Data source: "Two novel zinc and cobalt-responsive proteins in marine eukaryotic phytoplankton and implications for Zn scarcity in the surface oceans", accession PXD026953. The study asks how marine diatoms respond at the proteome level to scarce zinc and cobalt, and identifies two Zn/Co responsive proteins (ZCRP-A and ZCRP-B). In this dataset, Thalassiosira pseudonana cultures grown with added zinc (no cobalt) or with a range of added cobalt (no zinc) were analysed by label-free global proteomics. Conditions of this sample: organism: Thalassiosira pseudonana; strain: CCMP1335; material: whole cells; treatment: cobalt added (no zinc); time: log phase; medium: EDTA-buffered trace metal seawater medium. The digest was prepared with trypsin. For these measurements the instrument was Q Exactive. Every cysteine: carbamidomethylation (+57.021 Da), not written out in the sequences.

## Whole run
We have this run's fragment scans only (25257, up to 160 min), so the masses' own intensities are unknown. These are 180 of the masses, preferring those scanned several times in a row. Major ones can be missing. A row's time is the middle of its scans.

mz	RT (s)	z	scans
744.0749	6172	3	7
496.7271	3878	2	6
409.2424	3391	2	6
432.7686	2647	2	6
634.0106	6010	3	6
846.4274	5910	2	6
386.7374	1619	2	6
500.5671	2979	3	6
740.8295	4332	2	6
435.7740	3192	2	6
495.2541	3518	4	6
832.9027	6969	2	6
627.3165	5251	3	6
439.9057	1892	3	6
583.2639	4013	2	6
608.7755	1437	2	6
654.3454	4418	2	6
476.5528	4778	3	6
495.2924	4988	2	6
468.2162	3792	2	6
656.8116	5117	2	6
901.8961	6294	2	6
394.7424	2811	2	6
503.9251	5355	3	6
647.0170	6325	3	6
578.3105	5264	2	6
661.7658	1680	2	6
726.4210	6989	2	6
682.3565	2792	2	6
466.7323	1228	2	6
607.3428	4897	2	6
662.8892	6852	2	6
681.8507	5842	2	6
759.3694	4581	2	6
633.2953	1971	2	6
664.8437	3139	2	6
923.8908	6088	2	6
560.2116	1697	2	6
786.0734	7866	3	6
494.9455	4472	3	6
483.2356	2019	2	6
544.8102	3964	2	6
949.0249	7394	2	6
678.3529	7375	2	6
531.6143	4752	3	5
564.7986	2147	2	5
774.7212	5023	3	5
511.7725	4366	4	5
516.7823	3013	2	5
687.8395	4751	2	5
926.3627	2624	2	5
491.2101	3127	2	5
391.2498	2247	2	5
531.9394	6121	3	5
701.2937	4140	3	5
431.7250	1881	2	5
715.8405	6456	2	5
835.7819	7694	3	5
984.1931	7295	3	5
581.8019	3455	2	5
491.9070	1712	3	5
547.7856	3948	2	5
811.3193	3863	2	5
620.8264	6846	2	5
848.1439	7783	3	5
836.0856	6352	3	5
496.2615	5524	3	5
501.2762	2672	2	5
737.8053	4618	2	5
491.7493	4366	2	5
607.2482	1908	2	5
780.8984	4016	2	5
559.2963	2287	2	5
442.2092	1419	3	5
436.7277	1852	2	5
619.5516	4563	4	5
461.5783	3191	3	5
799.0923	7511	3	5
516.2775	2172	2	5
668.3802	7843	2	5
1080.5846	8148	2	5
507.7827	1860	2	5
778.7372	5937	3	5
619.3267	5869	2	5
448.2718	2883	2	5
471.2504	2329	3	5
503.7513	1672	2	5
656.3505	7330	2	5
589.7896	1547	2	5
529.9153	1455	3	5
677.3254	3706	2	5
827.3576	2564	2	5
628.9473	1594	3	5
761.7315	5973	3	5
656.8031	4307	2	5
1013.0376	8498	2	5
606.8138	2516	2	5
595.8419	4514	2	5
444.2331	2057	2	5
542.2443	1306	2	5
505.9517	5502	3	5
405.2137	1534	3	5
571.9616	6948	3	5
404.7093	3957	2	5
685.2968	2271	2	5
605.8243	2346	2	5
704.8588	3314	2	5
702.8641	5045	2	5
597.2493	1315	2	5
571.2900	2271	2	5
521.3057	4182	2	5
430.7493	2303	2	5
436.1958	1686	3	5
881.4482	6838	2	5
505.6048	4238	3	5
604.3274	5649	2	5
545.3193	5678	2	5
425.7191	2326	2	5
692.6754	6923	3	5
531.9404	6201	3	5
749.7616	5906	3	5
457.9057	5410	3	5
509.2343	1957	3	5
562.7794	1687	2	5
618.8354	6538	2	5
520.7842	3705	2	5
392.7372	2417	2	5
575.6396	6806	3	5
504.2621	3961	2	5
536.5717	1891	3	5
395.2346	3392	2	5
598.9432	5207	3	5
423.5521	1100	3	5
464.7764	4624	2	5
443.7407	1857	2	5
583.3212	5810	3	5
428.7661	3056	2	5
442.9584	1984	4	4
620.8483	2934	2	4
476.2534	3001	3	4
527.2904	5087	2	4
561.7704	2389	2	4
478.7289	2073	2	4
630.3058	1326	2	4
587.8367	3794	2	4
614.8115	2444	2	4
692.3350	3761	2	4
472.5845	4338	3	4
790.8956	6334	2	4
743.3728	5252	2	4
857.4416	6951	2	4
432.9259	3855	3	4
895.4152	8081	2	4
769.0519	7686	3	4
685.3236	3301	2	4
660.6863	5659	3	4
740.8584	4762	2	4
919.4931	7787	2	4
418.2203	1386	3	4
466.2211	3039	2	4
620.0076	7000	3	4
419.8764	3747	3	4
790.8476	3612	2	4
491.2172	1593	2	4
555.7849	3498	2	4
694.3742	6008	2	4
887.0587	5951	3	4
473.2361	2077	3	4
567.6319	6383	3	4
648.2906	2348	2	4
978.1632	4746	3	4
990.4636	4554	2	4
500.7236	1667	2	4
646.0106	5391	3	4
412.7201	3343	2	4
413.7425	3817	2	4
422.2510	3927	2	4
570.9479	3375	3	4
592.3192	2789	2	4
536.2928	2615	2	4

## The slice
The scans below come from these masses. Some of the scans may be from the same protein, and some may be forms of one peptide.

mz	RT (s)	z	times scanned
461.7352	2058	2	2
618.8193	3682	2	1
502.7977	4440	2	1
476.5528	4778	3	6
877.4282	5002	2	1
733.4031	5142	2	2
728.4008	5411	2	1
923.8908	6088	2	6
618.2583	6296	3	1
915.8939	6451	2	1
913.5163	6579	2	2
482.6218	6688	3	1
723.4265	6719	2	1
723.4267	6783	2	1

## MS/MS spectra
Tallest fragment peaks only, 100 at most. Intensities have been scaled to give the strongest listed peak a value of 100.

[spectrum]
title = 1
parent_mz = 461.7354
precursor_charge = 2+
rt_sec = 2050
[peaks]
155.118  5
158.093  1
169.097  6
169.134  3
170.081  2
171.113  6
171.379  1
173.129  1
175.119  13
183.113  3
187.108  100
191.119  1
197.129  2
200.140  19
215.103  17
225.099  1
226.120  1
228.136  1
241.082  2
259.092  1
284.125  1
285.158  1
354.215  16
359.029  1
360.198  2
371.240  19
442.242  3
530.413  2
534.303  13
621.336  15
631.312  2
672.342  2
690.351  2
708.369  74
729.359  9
Annotated peaks:
y1 +R 175.12
y3 +PV 371.24
y4 +Y 534.30
y5 +S 621.34
y6 +S 708.37
b2 +DV 215.10
y1-NH3 158.09
y3-NH3 354.22
y6-H2O 690.35
b3-H2O 284.13
a2 187.11
PV-CO internal 169.13
PV internal 197.13
Suggested sequence: DVSSYPVR - 0.99
Source protein: Uncharacterized protein (THAPSDRAFT_874, B8BSP3, Thalassiosira pseudonana)

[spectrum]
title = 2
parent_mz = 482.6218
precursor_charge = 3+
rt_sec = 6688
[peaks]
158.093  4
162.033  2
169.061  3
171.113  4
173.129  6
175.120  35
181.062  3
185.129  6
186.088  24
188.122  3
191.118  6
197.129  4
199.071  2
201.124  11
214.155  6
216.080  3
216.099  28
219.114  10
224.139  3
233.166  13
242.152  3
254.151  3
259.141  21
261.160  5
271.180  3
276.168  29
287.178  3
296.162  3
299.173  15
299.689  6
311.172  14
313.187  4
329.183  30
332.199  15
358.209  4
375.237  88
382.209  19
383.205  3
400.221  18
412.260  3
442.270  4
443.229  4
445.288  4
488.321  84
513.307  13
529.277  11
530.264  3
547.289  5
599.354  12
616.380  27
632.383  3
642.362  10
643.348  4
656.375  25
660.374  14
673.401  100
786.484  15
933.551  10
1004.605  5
Annotated peaks:
y1 +R 175.12
y2 +T 276.17
y3 +V 375.24
y3^2+ 188.12
y4 +I 488.32
y5 +Q 616.38
y6 +G 673.40
y7 +L 786.48
y8 +F 933.55
b2 +IS 201.12
b3 +Q 329.18
b4 +L 442.27
b5 +A 513.31
b6 +F 660.37
y1-NH3 158.09
y2-NH3 259.14
y3-NH3 358.21
y5-NH3 599.35
y5-H2O^2+ 299.69
y6-NH3 656.38
b3-H2O 311.17
b6-H2O 642.36
b6-NH3 643.35
a2 173.13
a6 632.38
LG internal 171.11
LA internal 185.13
GQ internal 186.09
AF-CO internal 191.12
QL-CO internal 214.16
SQ internal 216.10
AF internal 219.11
FL-CO internal 233.17
QL internal 242.15
FL internal 261.16
LGQ internal 299.17
QLA internal 313.19
LAF internal 332.20
SQLA internal 400.22
LGQI internal 412.26
Suggested sequence: ISQLAFLGQIVTR - 0.99
Source protein: Fucoxanthin chlorophyll a/c protein 2 (Lhcf2, B8CEV8, Thalassiosira pseudonana)

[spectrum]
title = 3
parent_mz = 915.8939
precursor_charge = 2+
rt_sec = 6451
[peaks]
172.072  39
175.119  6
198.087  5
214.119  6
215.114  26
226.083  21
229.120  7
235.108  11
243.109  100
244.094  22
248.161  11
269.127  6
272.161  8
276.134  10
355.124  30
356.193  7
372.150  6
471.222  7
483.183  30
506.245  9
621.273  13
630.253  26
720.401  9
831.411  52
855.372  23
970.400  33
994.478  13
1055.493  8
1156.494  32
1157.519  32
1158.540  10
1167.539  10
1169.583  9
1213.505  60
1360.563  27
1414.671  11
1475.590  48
Annotated peaks:
y2 +TK 248.16
y4 +EE 506.25
y5 +D 621.27
y7 +SF 855.37
y8 +D 970.40
y9 +W 1156.49
y10 +G 1213.51
y11 +F 1360.56
y12 +D 1475.59
b2 +NG 172.07
b3 +A 243.11
b4 +L 356.19
b5 +D 471.22
b3-NH3 226.08
a3 215.11
LD internal 229.12
SF internal 235.11
Suggested sequence: NGALDFGWDSFDEETK - 0.99
Source protein: Fucoxanthin chlorophyll a/c protein 2 (Lhcf2, B8CEV8, Thalassiosira pseudonana)

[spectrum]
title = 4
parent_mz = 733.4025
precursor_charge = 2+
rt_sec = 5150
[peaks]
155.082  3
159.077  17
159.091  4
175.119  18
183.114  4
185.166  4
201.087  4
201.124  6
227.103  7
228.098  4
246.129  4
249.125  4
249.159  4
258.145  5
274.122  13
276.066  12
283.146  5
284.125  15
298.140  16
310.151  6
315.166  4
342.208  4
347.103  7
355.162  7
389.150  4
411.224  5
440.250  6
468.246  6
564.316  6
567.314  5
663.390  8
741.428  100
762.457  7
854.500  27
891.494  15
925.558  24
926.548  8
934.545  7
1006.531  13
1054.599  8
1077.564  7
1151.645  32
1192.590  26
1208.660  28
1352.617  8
Annotated peaks:
y1 +R 175.12
y6 741.43
y7 +L 854.50
y8 +A 925.56
y9 +E 1054.60
y10 +P 1151.65
y11 +G 1208.66
b2 +SA 159.08
b3 +V 258.15
b4 +G 315.17
y10-H2O^2+ 567.31
GP internal 155.08
EA internal 201.09
PE internal 227.10
GPE internal 284.13
PEA internal 298.14
GPEA internal 355.16
PEAL internal 411.22
Suggested sequence: SAVGPEALPNEILR - 0.99
Source protein: Uncharacterized protein (THAPSDRAFT_261327, B8BU45, Thalassiosira pseudonana)

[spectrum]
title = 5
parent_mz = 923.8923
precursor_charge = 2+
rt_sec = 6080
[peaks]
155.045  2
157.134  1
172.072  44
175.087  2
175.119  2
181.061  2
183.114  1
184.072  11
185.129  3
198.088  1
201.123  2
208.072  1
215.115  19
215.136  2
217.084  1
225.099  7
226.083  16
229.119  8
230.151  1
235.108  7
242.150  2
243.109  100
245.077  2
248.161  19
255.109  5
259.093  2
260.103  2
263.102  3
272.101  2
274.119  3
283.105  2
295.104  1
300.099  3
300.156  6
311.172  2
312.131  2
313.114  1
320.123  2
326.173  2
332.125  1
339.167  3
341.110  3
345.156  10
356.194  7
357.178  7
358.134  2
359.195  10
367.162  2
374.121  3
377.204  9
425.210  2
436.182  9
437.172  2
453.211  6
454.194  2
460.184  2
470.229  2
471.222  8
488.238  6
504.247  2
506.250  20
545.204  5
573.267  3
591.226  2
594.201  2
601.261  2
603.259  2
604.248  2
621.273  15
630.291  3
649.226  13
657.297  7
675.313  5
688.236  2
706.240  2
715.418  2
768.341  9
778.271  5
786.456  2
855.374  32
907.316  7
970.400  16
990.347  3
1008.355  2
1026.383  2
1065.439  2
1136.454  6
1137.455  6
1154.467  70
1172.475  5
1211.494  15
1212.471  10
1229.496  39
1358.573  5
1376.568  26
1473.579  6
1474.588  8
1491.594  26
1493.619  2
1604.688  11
Compared with scan 3, this peptide measures about 16.00 Da heavier. The peaks in common include scan 3's b3, b4, b5, y2, y4, y5, y7 and y8. Shifted by that mass: that scan's y9 to 1172.48, y10 to 1229.50, y11 to 1376.57, y12 to 1491.59.
Annotated peaks:
y2 +TK 248.16
y3 +E 377.20
y4 +E 506.25
y5 +D 621.27
y6 +F 768.34
y7 +S 855.37
y8 +D 970.40
y9 +W[Oxidation] 1172.48
y10 +G 1229.50
y11 +F 1376.57
y12 +D 1491.59
y13 +L 1604.69
b2 +NG 172.07
b3 +A 243.11
b4 +L 356.19
b5 +D 471.22
b7 +FG 675.31
y2-H2O 230.15
y3-H2O 359.20
y4-H2O 488.24
y5-H2O 603.26
y5-NH3 604.25
y9-H2O 1154.47
y10-H2O 1211.49
y10-NH3 1212.47
y12-H2O 1473.58
b2-NH3 155.05
b3-H2O 225.10
b3-NH3 226.08
b4-NH3 339.17
b5-H2O 453.21
b5-NH3 454.19
b6-NH3 601.26
b7-H2O 657.30
a3 215.12
AL-CO internal 157.13
AL internal 185.13
LD-CO internal 201.12
DE-CO internal 217.08
LD internal 229.12
SF internal 235.11
GAL internal 242.15
DE internal 245.08
EE internal 259.09
GW[Oxidation] internal 260.10
DF internal 263.10
ALD internal 300.16
DFG internal 320.12
GALD internal 357.18
DEE internal 374.12
y12-H2O M+1 1474.59
Suggested sequence: NGALDFGW[Oxidation]DSFDEETK - 0.90
Source protein: Fucoxanthin chlorophyll a/c protein 2 (Lhcf2, B8CEV8, Thalassiosira pseudonana)

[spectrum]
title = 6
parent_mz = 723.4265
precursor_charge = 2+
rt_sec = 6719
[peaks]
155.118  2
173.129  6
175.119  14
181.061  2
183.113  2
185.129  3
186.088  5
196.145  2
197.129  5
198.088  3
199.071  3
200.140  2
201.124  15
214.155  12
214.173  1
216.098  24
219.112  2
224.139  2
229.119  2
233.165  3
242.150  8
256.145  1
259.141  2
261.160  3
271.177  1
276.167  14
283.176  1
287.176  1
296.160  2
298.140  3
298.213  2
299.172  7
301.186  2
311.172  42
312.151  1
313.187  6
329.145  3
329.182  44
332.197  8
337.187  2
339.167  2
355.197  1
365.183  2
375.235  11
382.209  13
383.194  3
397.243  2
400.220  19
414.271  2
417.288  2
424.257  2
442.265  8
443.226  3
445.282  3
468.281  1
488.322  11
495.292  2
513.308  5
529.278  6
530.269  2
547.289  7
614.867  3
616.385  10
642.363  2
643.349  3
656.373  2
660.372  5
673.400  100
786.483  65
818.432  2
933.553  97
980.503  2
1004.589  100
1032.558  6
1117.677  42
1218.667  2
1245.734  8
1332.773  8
The same neutral mass as scan 2, in a different charge state. The peaks in common include that scan's b6, y1, y2, y3, y4, y6, y7 and y8.
Annotated peaks:
y1 +R 175.12
y2 +T 276.17
y3 +V 375.24
y4 +I 488.32
y6 +GQ 673.40
y7 +L 786.48
y8 +F 933.55
y9 +A 1004.59
y10 +L 1117.68
y11 +Q 1245.73
y12 +S 1332.77
b2 +IS 201.12
b3 +Q 329.18
b4 +L 442.27
b5 +A 513.31
b6 +F 660.37
y2-NH3 259.14
y6-NH3 656.37
b2-H2O 183.11
b3-H2O 311.17
b4-H2O 424.26
b5-H2O 495.29
b6-H2O 642.36
b6-NH3 643.35
a2 173.13
a3 301.19
a4 414.27
LA internal 185.13
GQ internal 186.09
SQ-H2O internal 198.09
QL-CO internal 214.16
SQ internal 216.10
AF internal 219.11
FL-CO internal 233.17
QL internal 242.15
FL internal 261.16
LGQ internal 299.17
QLA internal 313.19
LAF internal 332.20
SQLA internal 400.22
LAFL internal 445.28
Suggested sequence: ISQLAFLGQIVTR - 0.99
Source protein: Fucoxanthin chlorophyll a/c protein 2 (Lhcf2, B8CEV8, Thalassiosira pseudonana)

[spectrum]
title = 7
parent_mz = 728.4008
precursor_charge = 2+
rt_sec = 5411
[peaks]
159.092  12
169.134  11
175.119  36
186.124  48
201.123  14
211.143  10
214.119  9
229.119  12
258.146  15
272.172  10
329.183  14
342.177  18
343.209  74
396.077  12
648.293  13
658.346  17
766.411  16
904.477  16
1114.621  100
Annotated peaks:
y1 +R 175.12
y3 +PA 343.21
y6 +SID 658.35
y8 +FV 904.48
y10 +PI 1114.62
b2 +NV 214.12
b3 +Q 342.18
a2 186.12
SI internal 201.12
PI internal 211.14
ID internal 229.12
Suggested sequence: NVQPIFVSIDPAR - 0.99
Source protein: Thioredoxin domain-containing protein (THAPSDRAFT_30986, B8BRP1, Thalassiosira pseudonana)

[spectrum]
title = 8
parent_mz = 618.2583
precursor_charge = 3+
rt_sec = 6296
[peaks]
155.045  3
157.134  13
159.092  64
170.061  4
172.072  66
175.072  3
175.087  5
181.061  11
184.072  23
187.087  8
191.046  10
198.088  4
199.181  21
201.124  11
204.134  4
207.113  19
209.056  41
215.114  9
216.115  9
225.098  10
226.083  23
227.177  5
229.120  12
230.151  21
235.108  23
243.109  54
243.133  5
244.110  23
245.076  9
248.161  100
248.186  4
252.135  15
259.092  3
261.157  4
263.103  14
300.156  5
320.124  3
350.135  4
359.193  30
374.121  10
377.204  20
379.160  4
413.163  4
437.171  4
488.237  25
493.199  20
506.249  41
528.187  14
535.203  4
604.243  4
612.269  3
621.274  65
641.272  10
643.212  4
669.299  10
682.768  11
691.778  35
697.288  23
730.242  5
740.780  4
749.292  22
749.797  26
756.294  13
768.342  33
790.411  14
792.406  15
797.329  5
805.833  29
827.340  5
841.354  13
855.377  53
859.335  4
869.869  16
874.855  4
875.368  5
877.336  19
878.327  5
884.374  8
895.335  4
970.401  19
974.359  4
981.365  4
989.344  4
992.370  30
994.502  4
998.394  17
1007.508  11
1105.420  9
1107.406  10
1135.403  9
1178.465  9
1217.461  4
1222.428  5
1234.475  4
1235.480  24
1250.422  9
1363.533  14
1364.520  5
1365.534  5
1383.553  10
Against scan 3, the neutral mass is about 21.98 Da heavier. Shared peaks include that scan's b2, b3, y2, y4, y5 and y7. Shifted by that mass: scan 3's y8 to 992.37, y9 to 1178.47, y10 to 1235.48.
Annotated peaks:
y2 +TK 248.16
y3 +E 377.20
y4 +E 506.25
y5 +D 621.27
y6 +F 768.34
y7 +S 855.38
y8 +D[Cation:Na] 992.37
y9 +W 1178.47
y10 +G 1235.48
y11^2+ +F 691.78
y12^2+ +D 749.29
y13^2+ +L 805.83
y14^2+ +A 841.35
y15^2+ +G 869.87
b2 +NG 172.07
b3 +A 243.11
b9 998.39
y2-H2O 230.15
y3-H2O 359.19
y4-H2O 488.24
y5-NH3 604.24
y8-H2O 974.36
y10-H2O 1217.46
y11-NH3 1365.53
y11-H2O^2+ 682.77
y12-NH3^2+ 740.78
y13-NH3^2+ 797.33
b2-NH3 155.05
b3-H2O 225.10
b3-NH3 226.08
b9-NH3 981.37
a3 215.11
a9 970.40
LD-CO internal 201.12
SF-CO internal 207.11
GW-CO internal 216.12
LD internal 229.12
SF internal 235.11
GW internal 244.11
DE internal 245.08
EE internal 259.09
DF internal 263.10
ALD internal 300.16
DFG internal 320.12
SFD internal 350.14
DEE internal 374.12
FGWD[Cation:Na] internal 528.19
Imm-W 159.09
y12^2+ M+1 749.80
Suggested sequence: NGALDFGWDSFDEETK with a sodium ion in place of a proton (+21.982 Da); the site is not settled - 0.90
Source protein: Fucoxanthin chlorophyll a/c protein 2 (Lhcf2, B8CEV8, Thalassiosira pseudonana)

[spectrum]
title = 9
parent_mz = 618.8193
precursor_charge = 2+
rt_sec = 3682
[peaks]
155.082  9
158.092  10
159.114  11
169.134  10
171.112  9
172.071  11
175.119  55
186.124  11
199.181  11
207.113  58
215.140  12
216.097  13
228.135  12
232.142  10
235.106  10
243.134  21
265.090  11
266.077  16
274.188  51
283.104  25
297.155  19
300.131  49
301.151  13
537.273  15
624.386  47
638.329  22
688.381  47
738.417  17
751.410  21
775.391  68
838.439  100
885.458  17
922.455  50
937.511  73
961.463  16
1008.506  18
Annotated peaks:
y1 +R 175.12
y4 +SFQ 537.27
y5 +T 638.33
y6 +L 751.41
y7 +S 838.44
y8 +V 937.51
b2 +NG 172.07
b3 +Q 300.13
y1-NH3 158.09
b3-NH3 283.10
Suggested sequence: NGQVSLTSFQR - 0.99
Source protein: Ribosomal protein (THAPSDRAFT_36454, B8C901, Thalassiosira pseudonana)

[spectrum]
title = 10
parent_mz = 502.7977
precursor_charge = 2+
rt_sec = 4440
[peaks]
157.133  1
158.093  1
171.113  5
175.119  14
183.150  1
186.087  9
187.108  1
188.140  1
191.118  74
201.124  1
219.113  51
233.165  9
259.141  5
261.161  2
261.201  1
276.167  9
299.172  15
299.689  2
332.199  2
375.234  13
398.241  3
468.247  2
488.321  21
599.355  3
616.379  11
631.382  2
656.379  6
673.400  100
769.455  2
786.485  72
Against scan 6, this peptide measures about 441.26 Da lighter. Shared peaks include scan 6's y1, y2, y3, y4, y6 and y7. Shifted by that mass: scan 6's b6 to 219.11 (b2 here).
Annotated peaks:
y1 +R 175.12
y2 +T 276.17
y3 +V 375.23
y4 +I 488.32
y5 +Q 616.38
y6 +G 673.40
y7 +L 786.49
b2 +AF 219.11
b3 +L 332.20
y1-NH3 158.09
y2-NH3 259.14
y5-NH3 599.36
y5-H2O^2+ 299.69
y6-NH3 656.38
y7-NH3 769.46
a2 191.12
LG internal 171.11
GQ internal 186.09
VT internal 201.12
FL-CO internal 233.17
FL internal 261.16
LGQ internal 299.17
GQIV internal 398.24
Suggested sequence: AFLGQIVTR - 0.99
Source protein: Fucoxanthin chlorophyll a/c protein 2 (Lhcf2, B8CEV8, Thalassiosira pseudonana)

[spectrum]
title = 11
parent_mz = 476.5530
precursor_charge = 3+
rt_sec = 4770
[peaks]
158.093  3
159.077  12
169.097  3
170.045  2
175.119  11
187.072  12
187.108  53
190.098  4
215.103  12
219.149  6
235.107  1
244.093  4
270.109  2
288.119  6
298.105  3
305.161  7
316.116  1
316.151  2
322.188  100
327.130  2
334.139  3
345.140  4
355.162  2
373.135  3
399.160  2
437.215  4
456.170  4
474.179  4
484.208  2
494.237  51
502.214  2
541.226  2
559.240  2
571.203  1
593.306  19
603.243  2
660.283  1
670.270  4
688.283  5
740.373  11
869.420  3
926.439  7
Annotated peaks:
y1 +R 175.12
y2 +F 322.19
y3 +D 437.22
y4 +G 494.24
y5 +V 593.31
y6 +F 740.37
y7 +E 869.42
y8 +G 926.44
b2 +DV 215.10
b3 +T 316.15
b5 +GE 502.21
b6 +G 559.24
b7 +E 688.28
y1-NH3 158.09
y2-NH3 305.16
b4-H2O 355.16
b5-H2O 484.21
b6-H2O 541.23
b7-H2O 670.27
a2 187.11
a7 660.28
TG internal 159.08
GE internal 187.07
GEG internal 244.09
TGE-H2O internal 270.11
TGE internal 288.12
EGE-H2O internal 298.11
EGE internal 316.12
GEF internal 334.14
TGEG internal 345.14
GEGE internal 373.14
Suggested sequence: DVTGEGEFVGDFR - 0.99
Source protein: Fucoxanthin chlorophyll a/c protein 2 (Lhcf2, B8CEV8, Thalassiosira pseudonana)

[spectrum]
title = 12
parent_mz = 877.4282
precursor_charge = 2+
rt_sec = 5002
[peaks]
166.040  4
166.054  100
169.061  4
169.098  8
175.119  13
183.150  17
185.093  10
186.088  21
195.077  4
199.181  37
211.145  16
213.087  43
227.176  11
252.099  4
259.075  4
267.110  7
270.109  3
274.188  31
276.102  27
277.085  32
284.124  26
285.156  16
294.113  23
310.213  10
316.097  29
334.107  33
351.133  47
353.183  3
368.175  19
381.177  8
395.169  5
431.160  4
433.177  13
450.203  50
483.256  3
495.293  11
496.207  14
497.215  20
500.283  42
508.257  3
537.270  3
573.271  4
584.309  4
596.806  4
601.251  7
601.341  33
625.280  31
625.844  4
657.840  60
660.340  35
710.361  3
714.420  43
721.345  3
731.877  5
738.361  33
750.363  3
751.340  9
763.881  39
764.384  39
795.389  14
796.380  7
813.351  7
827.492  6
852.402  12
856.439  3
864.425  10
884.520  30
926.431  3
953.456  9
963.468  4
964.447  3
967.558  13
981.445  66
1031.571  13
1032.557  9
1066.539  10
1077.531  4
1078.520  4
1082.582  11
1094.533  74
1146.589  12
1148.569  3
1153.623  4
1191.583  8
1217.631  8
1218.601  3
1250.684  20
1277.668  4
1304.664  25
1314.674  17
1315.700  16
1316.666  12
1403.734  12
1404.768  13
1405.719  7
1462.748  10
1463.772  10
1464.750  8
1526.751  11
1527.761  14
Annotated peaks:
y1 +M[Oxidation] 166.05
y2 +Q 294.11
y3 +G 351.13
y4 +V 450.20
y6 +PI 660.34
b3 +MVH 368.18
b4 +E 497.22
b5 +Q 625.28
b6 +L 738.36
b7 +G 795.39
b8 +G 852.40
b9 +E 981.45
b10 +L 1094.53
b11 +P 1191.58
b12 +I 1304.66
b13 +V 1403.73
y2-H2O 276.10
y2-NH3 277.09
y3-NH3 334.11
y4-NH3 433.18
a6 710.36
a9 953.46
a10 1066.54
VGQ internal 285.16
PIV internal 310.21
HEQ internal 395.17
PIVGQ internal 495.29
Suggested sequence: MVHEQLGGELPIVGQM[Oxidation] - 0.90
Source protein: Fucoxanthin chlorophyll a/c protein 2 (Lhcf2, B8CEV8, Thalassiosira pseudonana)

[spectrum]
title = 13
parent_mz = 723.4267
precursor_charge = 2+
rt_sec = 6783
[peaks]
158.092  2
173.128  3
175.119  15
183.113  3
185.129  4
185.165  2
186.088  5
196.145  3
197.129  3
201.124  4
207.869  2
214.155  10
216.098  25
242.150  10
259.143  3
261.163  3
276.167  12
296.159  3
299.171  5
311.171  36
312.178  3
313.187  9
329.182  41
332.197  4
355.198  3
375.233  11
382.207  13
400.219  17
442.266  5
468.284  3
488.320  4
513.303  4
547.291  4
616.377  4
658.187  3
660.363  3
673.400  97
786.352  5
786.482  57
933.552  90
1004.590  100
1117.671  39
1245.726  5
Same precursor as scan 6. The peaks in common include that scan's y3, y4, y6, y7, y8, y9, y10 and y11.
Annotated peaks:
y1 +R 175.12
y2 +T 276.17
y3 +V 375.23
y4 +I 488.32
y5 +Q 616.38
y6 +G 673.40
y7 +L 786.48
y8 +F 933.55
y9 +A 1004.59
y10 +L 1117.67
y11 +Q 1245.73
b2 +IS 201.12
b3 +Q 329.18
b4 +L 442.27
b5 +A 513.30
y1-NH3 158.09
y2-NH3 259.14
b2-H2O 183.11
b3-H2O 311.17
a2 173.13
LA internal 185.13
GQ internal 186.09
QL-CO internal 214.16
SQ internal 216.10
QL internal 242.15
LGQ internal 299.17
QLA internal 313.19
LAF internal 332.20
SQLA internal 400.22
Suggested sequence: ISQLAFLGQIVTR - 0.99
Source protein: Fucoxanthin chlorophyll a/c protein 2 (Lhcf2, B8CEV8, Thalassiosira pseudonana)

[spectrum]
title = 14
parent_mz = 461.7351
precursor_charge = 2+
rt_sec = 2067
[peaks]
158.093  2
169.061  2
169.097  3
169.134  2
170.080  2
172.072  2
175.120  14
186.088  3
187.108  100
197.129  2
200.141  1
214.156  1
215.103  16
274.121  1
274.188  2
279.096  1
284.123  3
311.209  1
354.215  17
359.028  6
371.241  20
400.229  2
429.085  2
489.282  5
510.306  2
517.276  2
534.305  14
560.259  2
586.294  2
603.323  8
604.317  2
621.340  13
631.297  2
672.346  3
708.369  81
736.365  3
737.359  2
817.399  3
Same precursor as scan 1 and at about the same time. Shared peaks include that scan's b2, y1, y3, y4, y5 and y6.
Annotated peaks:
y1 +R 175.12
y2 +V 274.19
y3 +P 371.24
y4 +Y 534.31
y5 +S 621.34
y6 +S 708.37
b2 +DV 215.10
y1-NH3 158.09
y3-NH3 354.22
y4-NH3 517.28
y5-H2O 603.32
b3-H2O 284.12
a2 187.11
PV-CO internal 169.13
PV internal 197.13
Suggested sequence: DVSSYPVR - 0.99
Source protein: Uncharacterized protein (THAPSDRAFT_874, B8BSP3, Thalassiosira pseudonana)

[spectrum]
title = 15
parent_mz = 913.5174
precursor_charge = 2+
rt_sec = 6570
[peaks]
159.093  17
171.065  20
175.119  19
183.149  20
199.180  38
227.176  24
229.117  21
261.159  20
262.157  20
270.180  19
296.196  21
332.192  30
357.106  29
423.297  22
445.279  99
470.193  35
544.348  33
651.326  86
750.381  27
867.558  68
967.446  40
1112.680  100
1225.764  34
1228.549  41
Annotated peaks:
y2 +NK 261.16
y3 +A 332.19
y4 +L 445.28
y5 +V 544.35
y8 +PLL 867.56
y11 +GST 1112.68
y12 +I 1225.76
b2 +LL 227.18
a2 199.18
LD internal 229.12
PLLV internal 423.30
Suggested sequence: LLDDGSIGSTPLLVLANK - 0.90
Source protein: ADP-ribosylation factor like protein (ARF5, B5YNR9, Thalassiosira pseudonana)

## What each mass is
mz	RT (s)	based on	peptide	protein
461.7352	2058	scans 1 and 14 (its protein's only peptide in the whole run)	DVSSYPVR	Uncharacterized protein (B8BSP3) (rests on one peptide)
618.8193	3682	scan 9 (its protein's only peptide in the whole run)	NGQVSLTSFQR	Ribosomal protein (B8C901) (rests on one peptide)
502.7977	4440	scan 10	AFLGQIVTR	Lhcf2
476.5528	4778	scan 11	DVTGEGEFVGDFR	Lhcf2
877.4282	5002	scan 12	MVHEQLGGELPIVGQM[Oxidation]	Lhcf2
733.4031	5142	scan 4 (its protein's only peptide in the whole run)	SAVGPEALPNEILR	Uncharacterized protein (B8BU45) (rests on one peptide)
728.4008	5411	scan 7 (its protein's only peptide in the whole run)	NVQPIFVSIDPAR	Thioredoxin domain-containing protein (B8BRP1) (rests on one peptide)
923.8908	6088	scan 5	NGALDFGW[Oxidation]DSFDEETK	Lhcf2
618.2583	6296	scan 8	NGALDFGWDSFDEETK and a sodium ion in place of a proton (+21.982 Da), position not fixed by the fragments	Lhcf2
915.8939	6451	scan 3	NGALDFGWDSFDEETK	Lhcf2
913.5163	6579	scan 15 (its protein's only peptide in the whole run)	LLDDGSIGSTPLLVLANK	ARF5 (rests on one peptide)
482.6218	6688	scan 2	ISQLAFLGQIVTR	Lhcf2
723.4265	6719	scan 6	ISQLAFLGQIVTR	Lhcf2
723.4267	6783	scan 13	ISQLAFLGQIVTR	Lhcf2

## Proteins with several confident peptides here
- Scans 2, 3, 5, 6, 8, 10, 11, 12 and 13: 5 peptides of Fucoxanthin chlorophyll a/c protein 2 (Lhcf2, B8CEV8, Thalassiosira pseudonana). These scans cover residues 70-82, 133-161 and 183-198 of its 198 residues.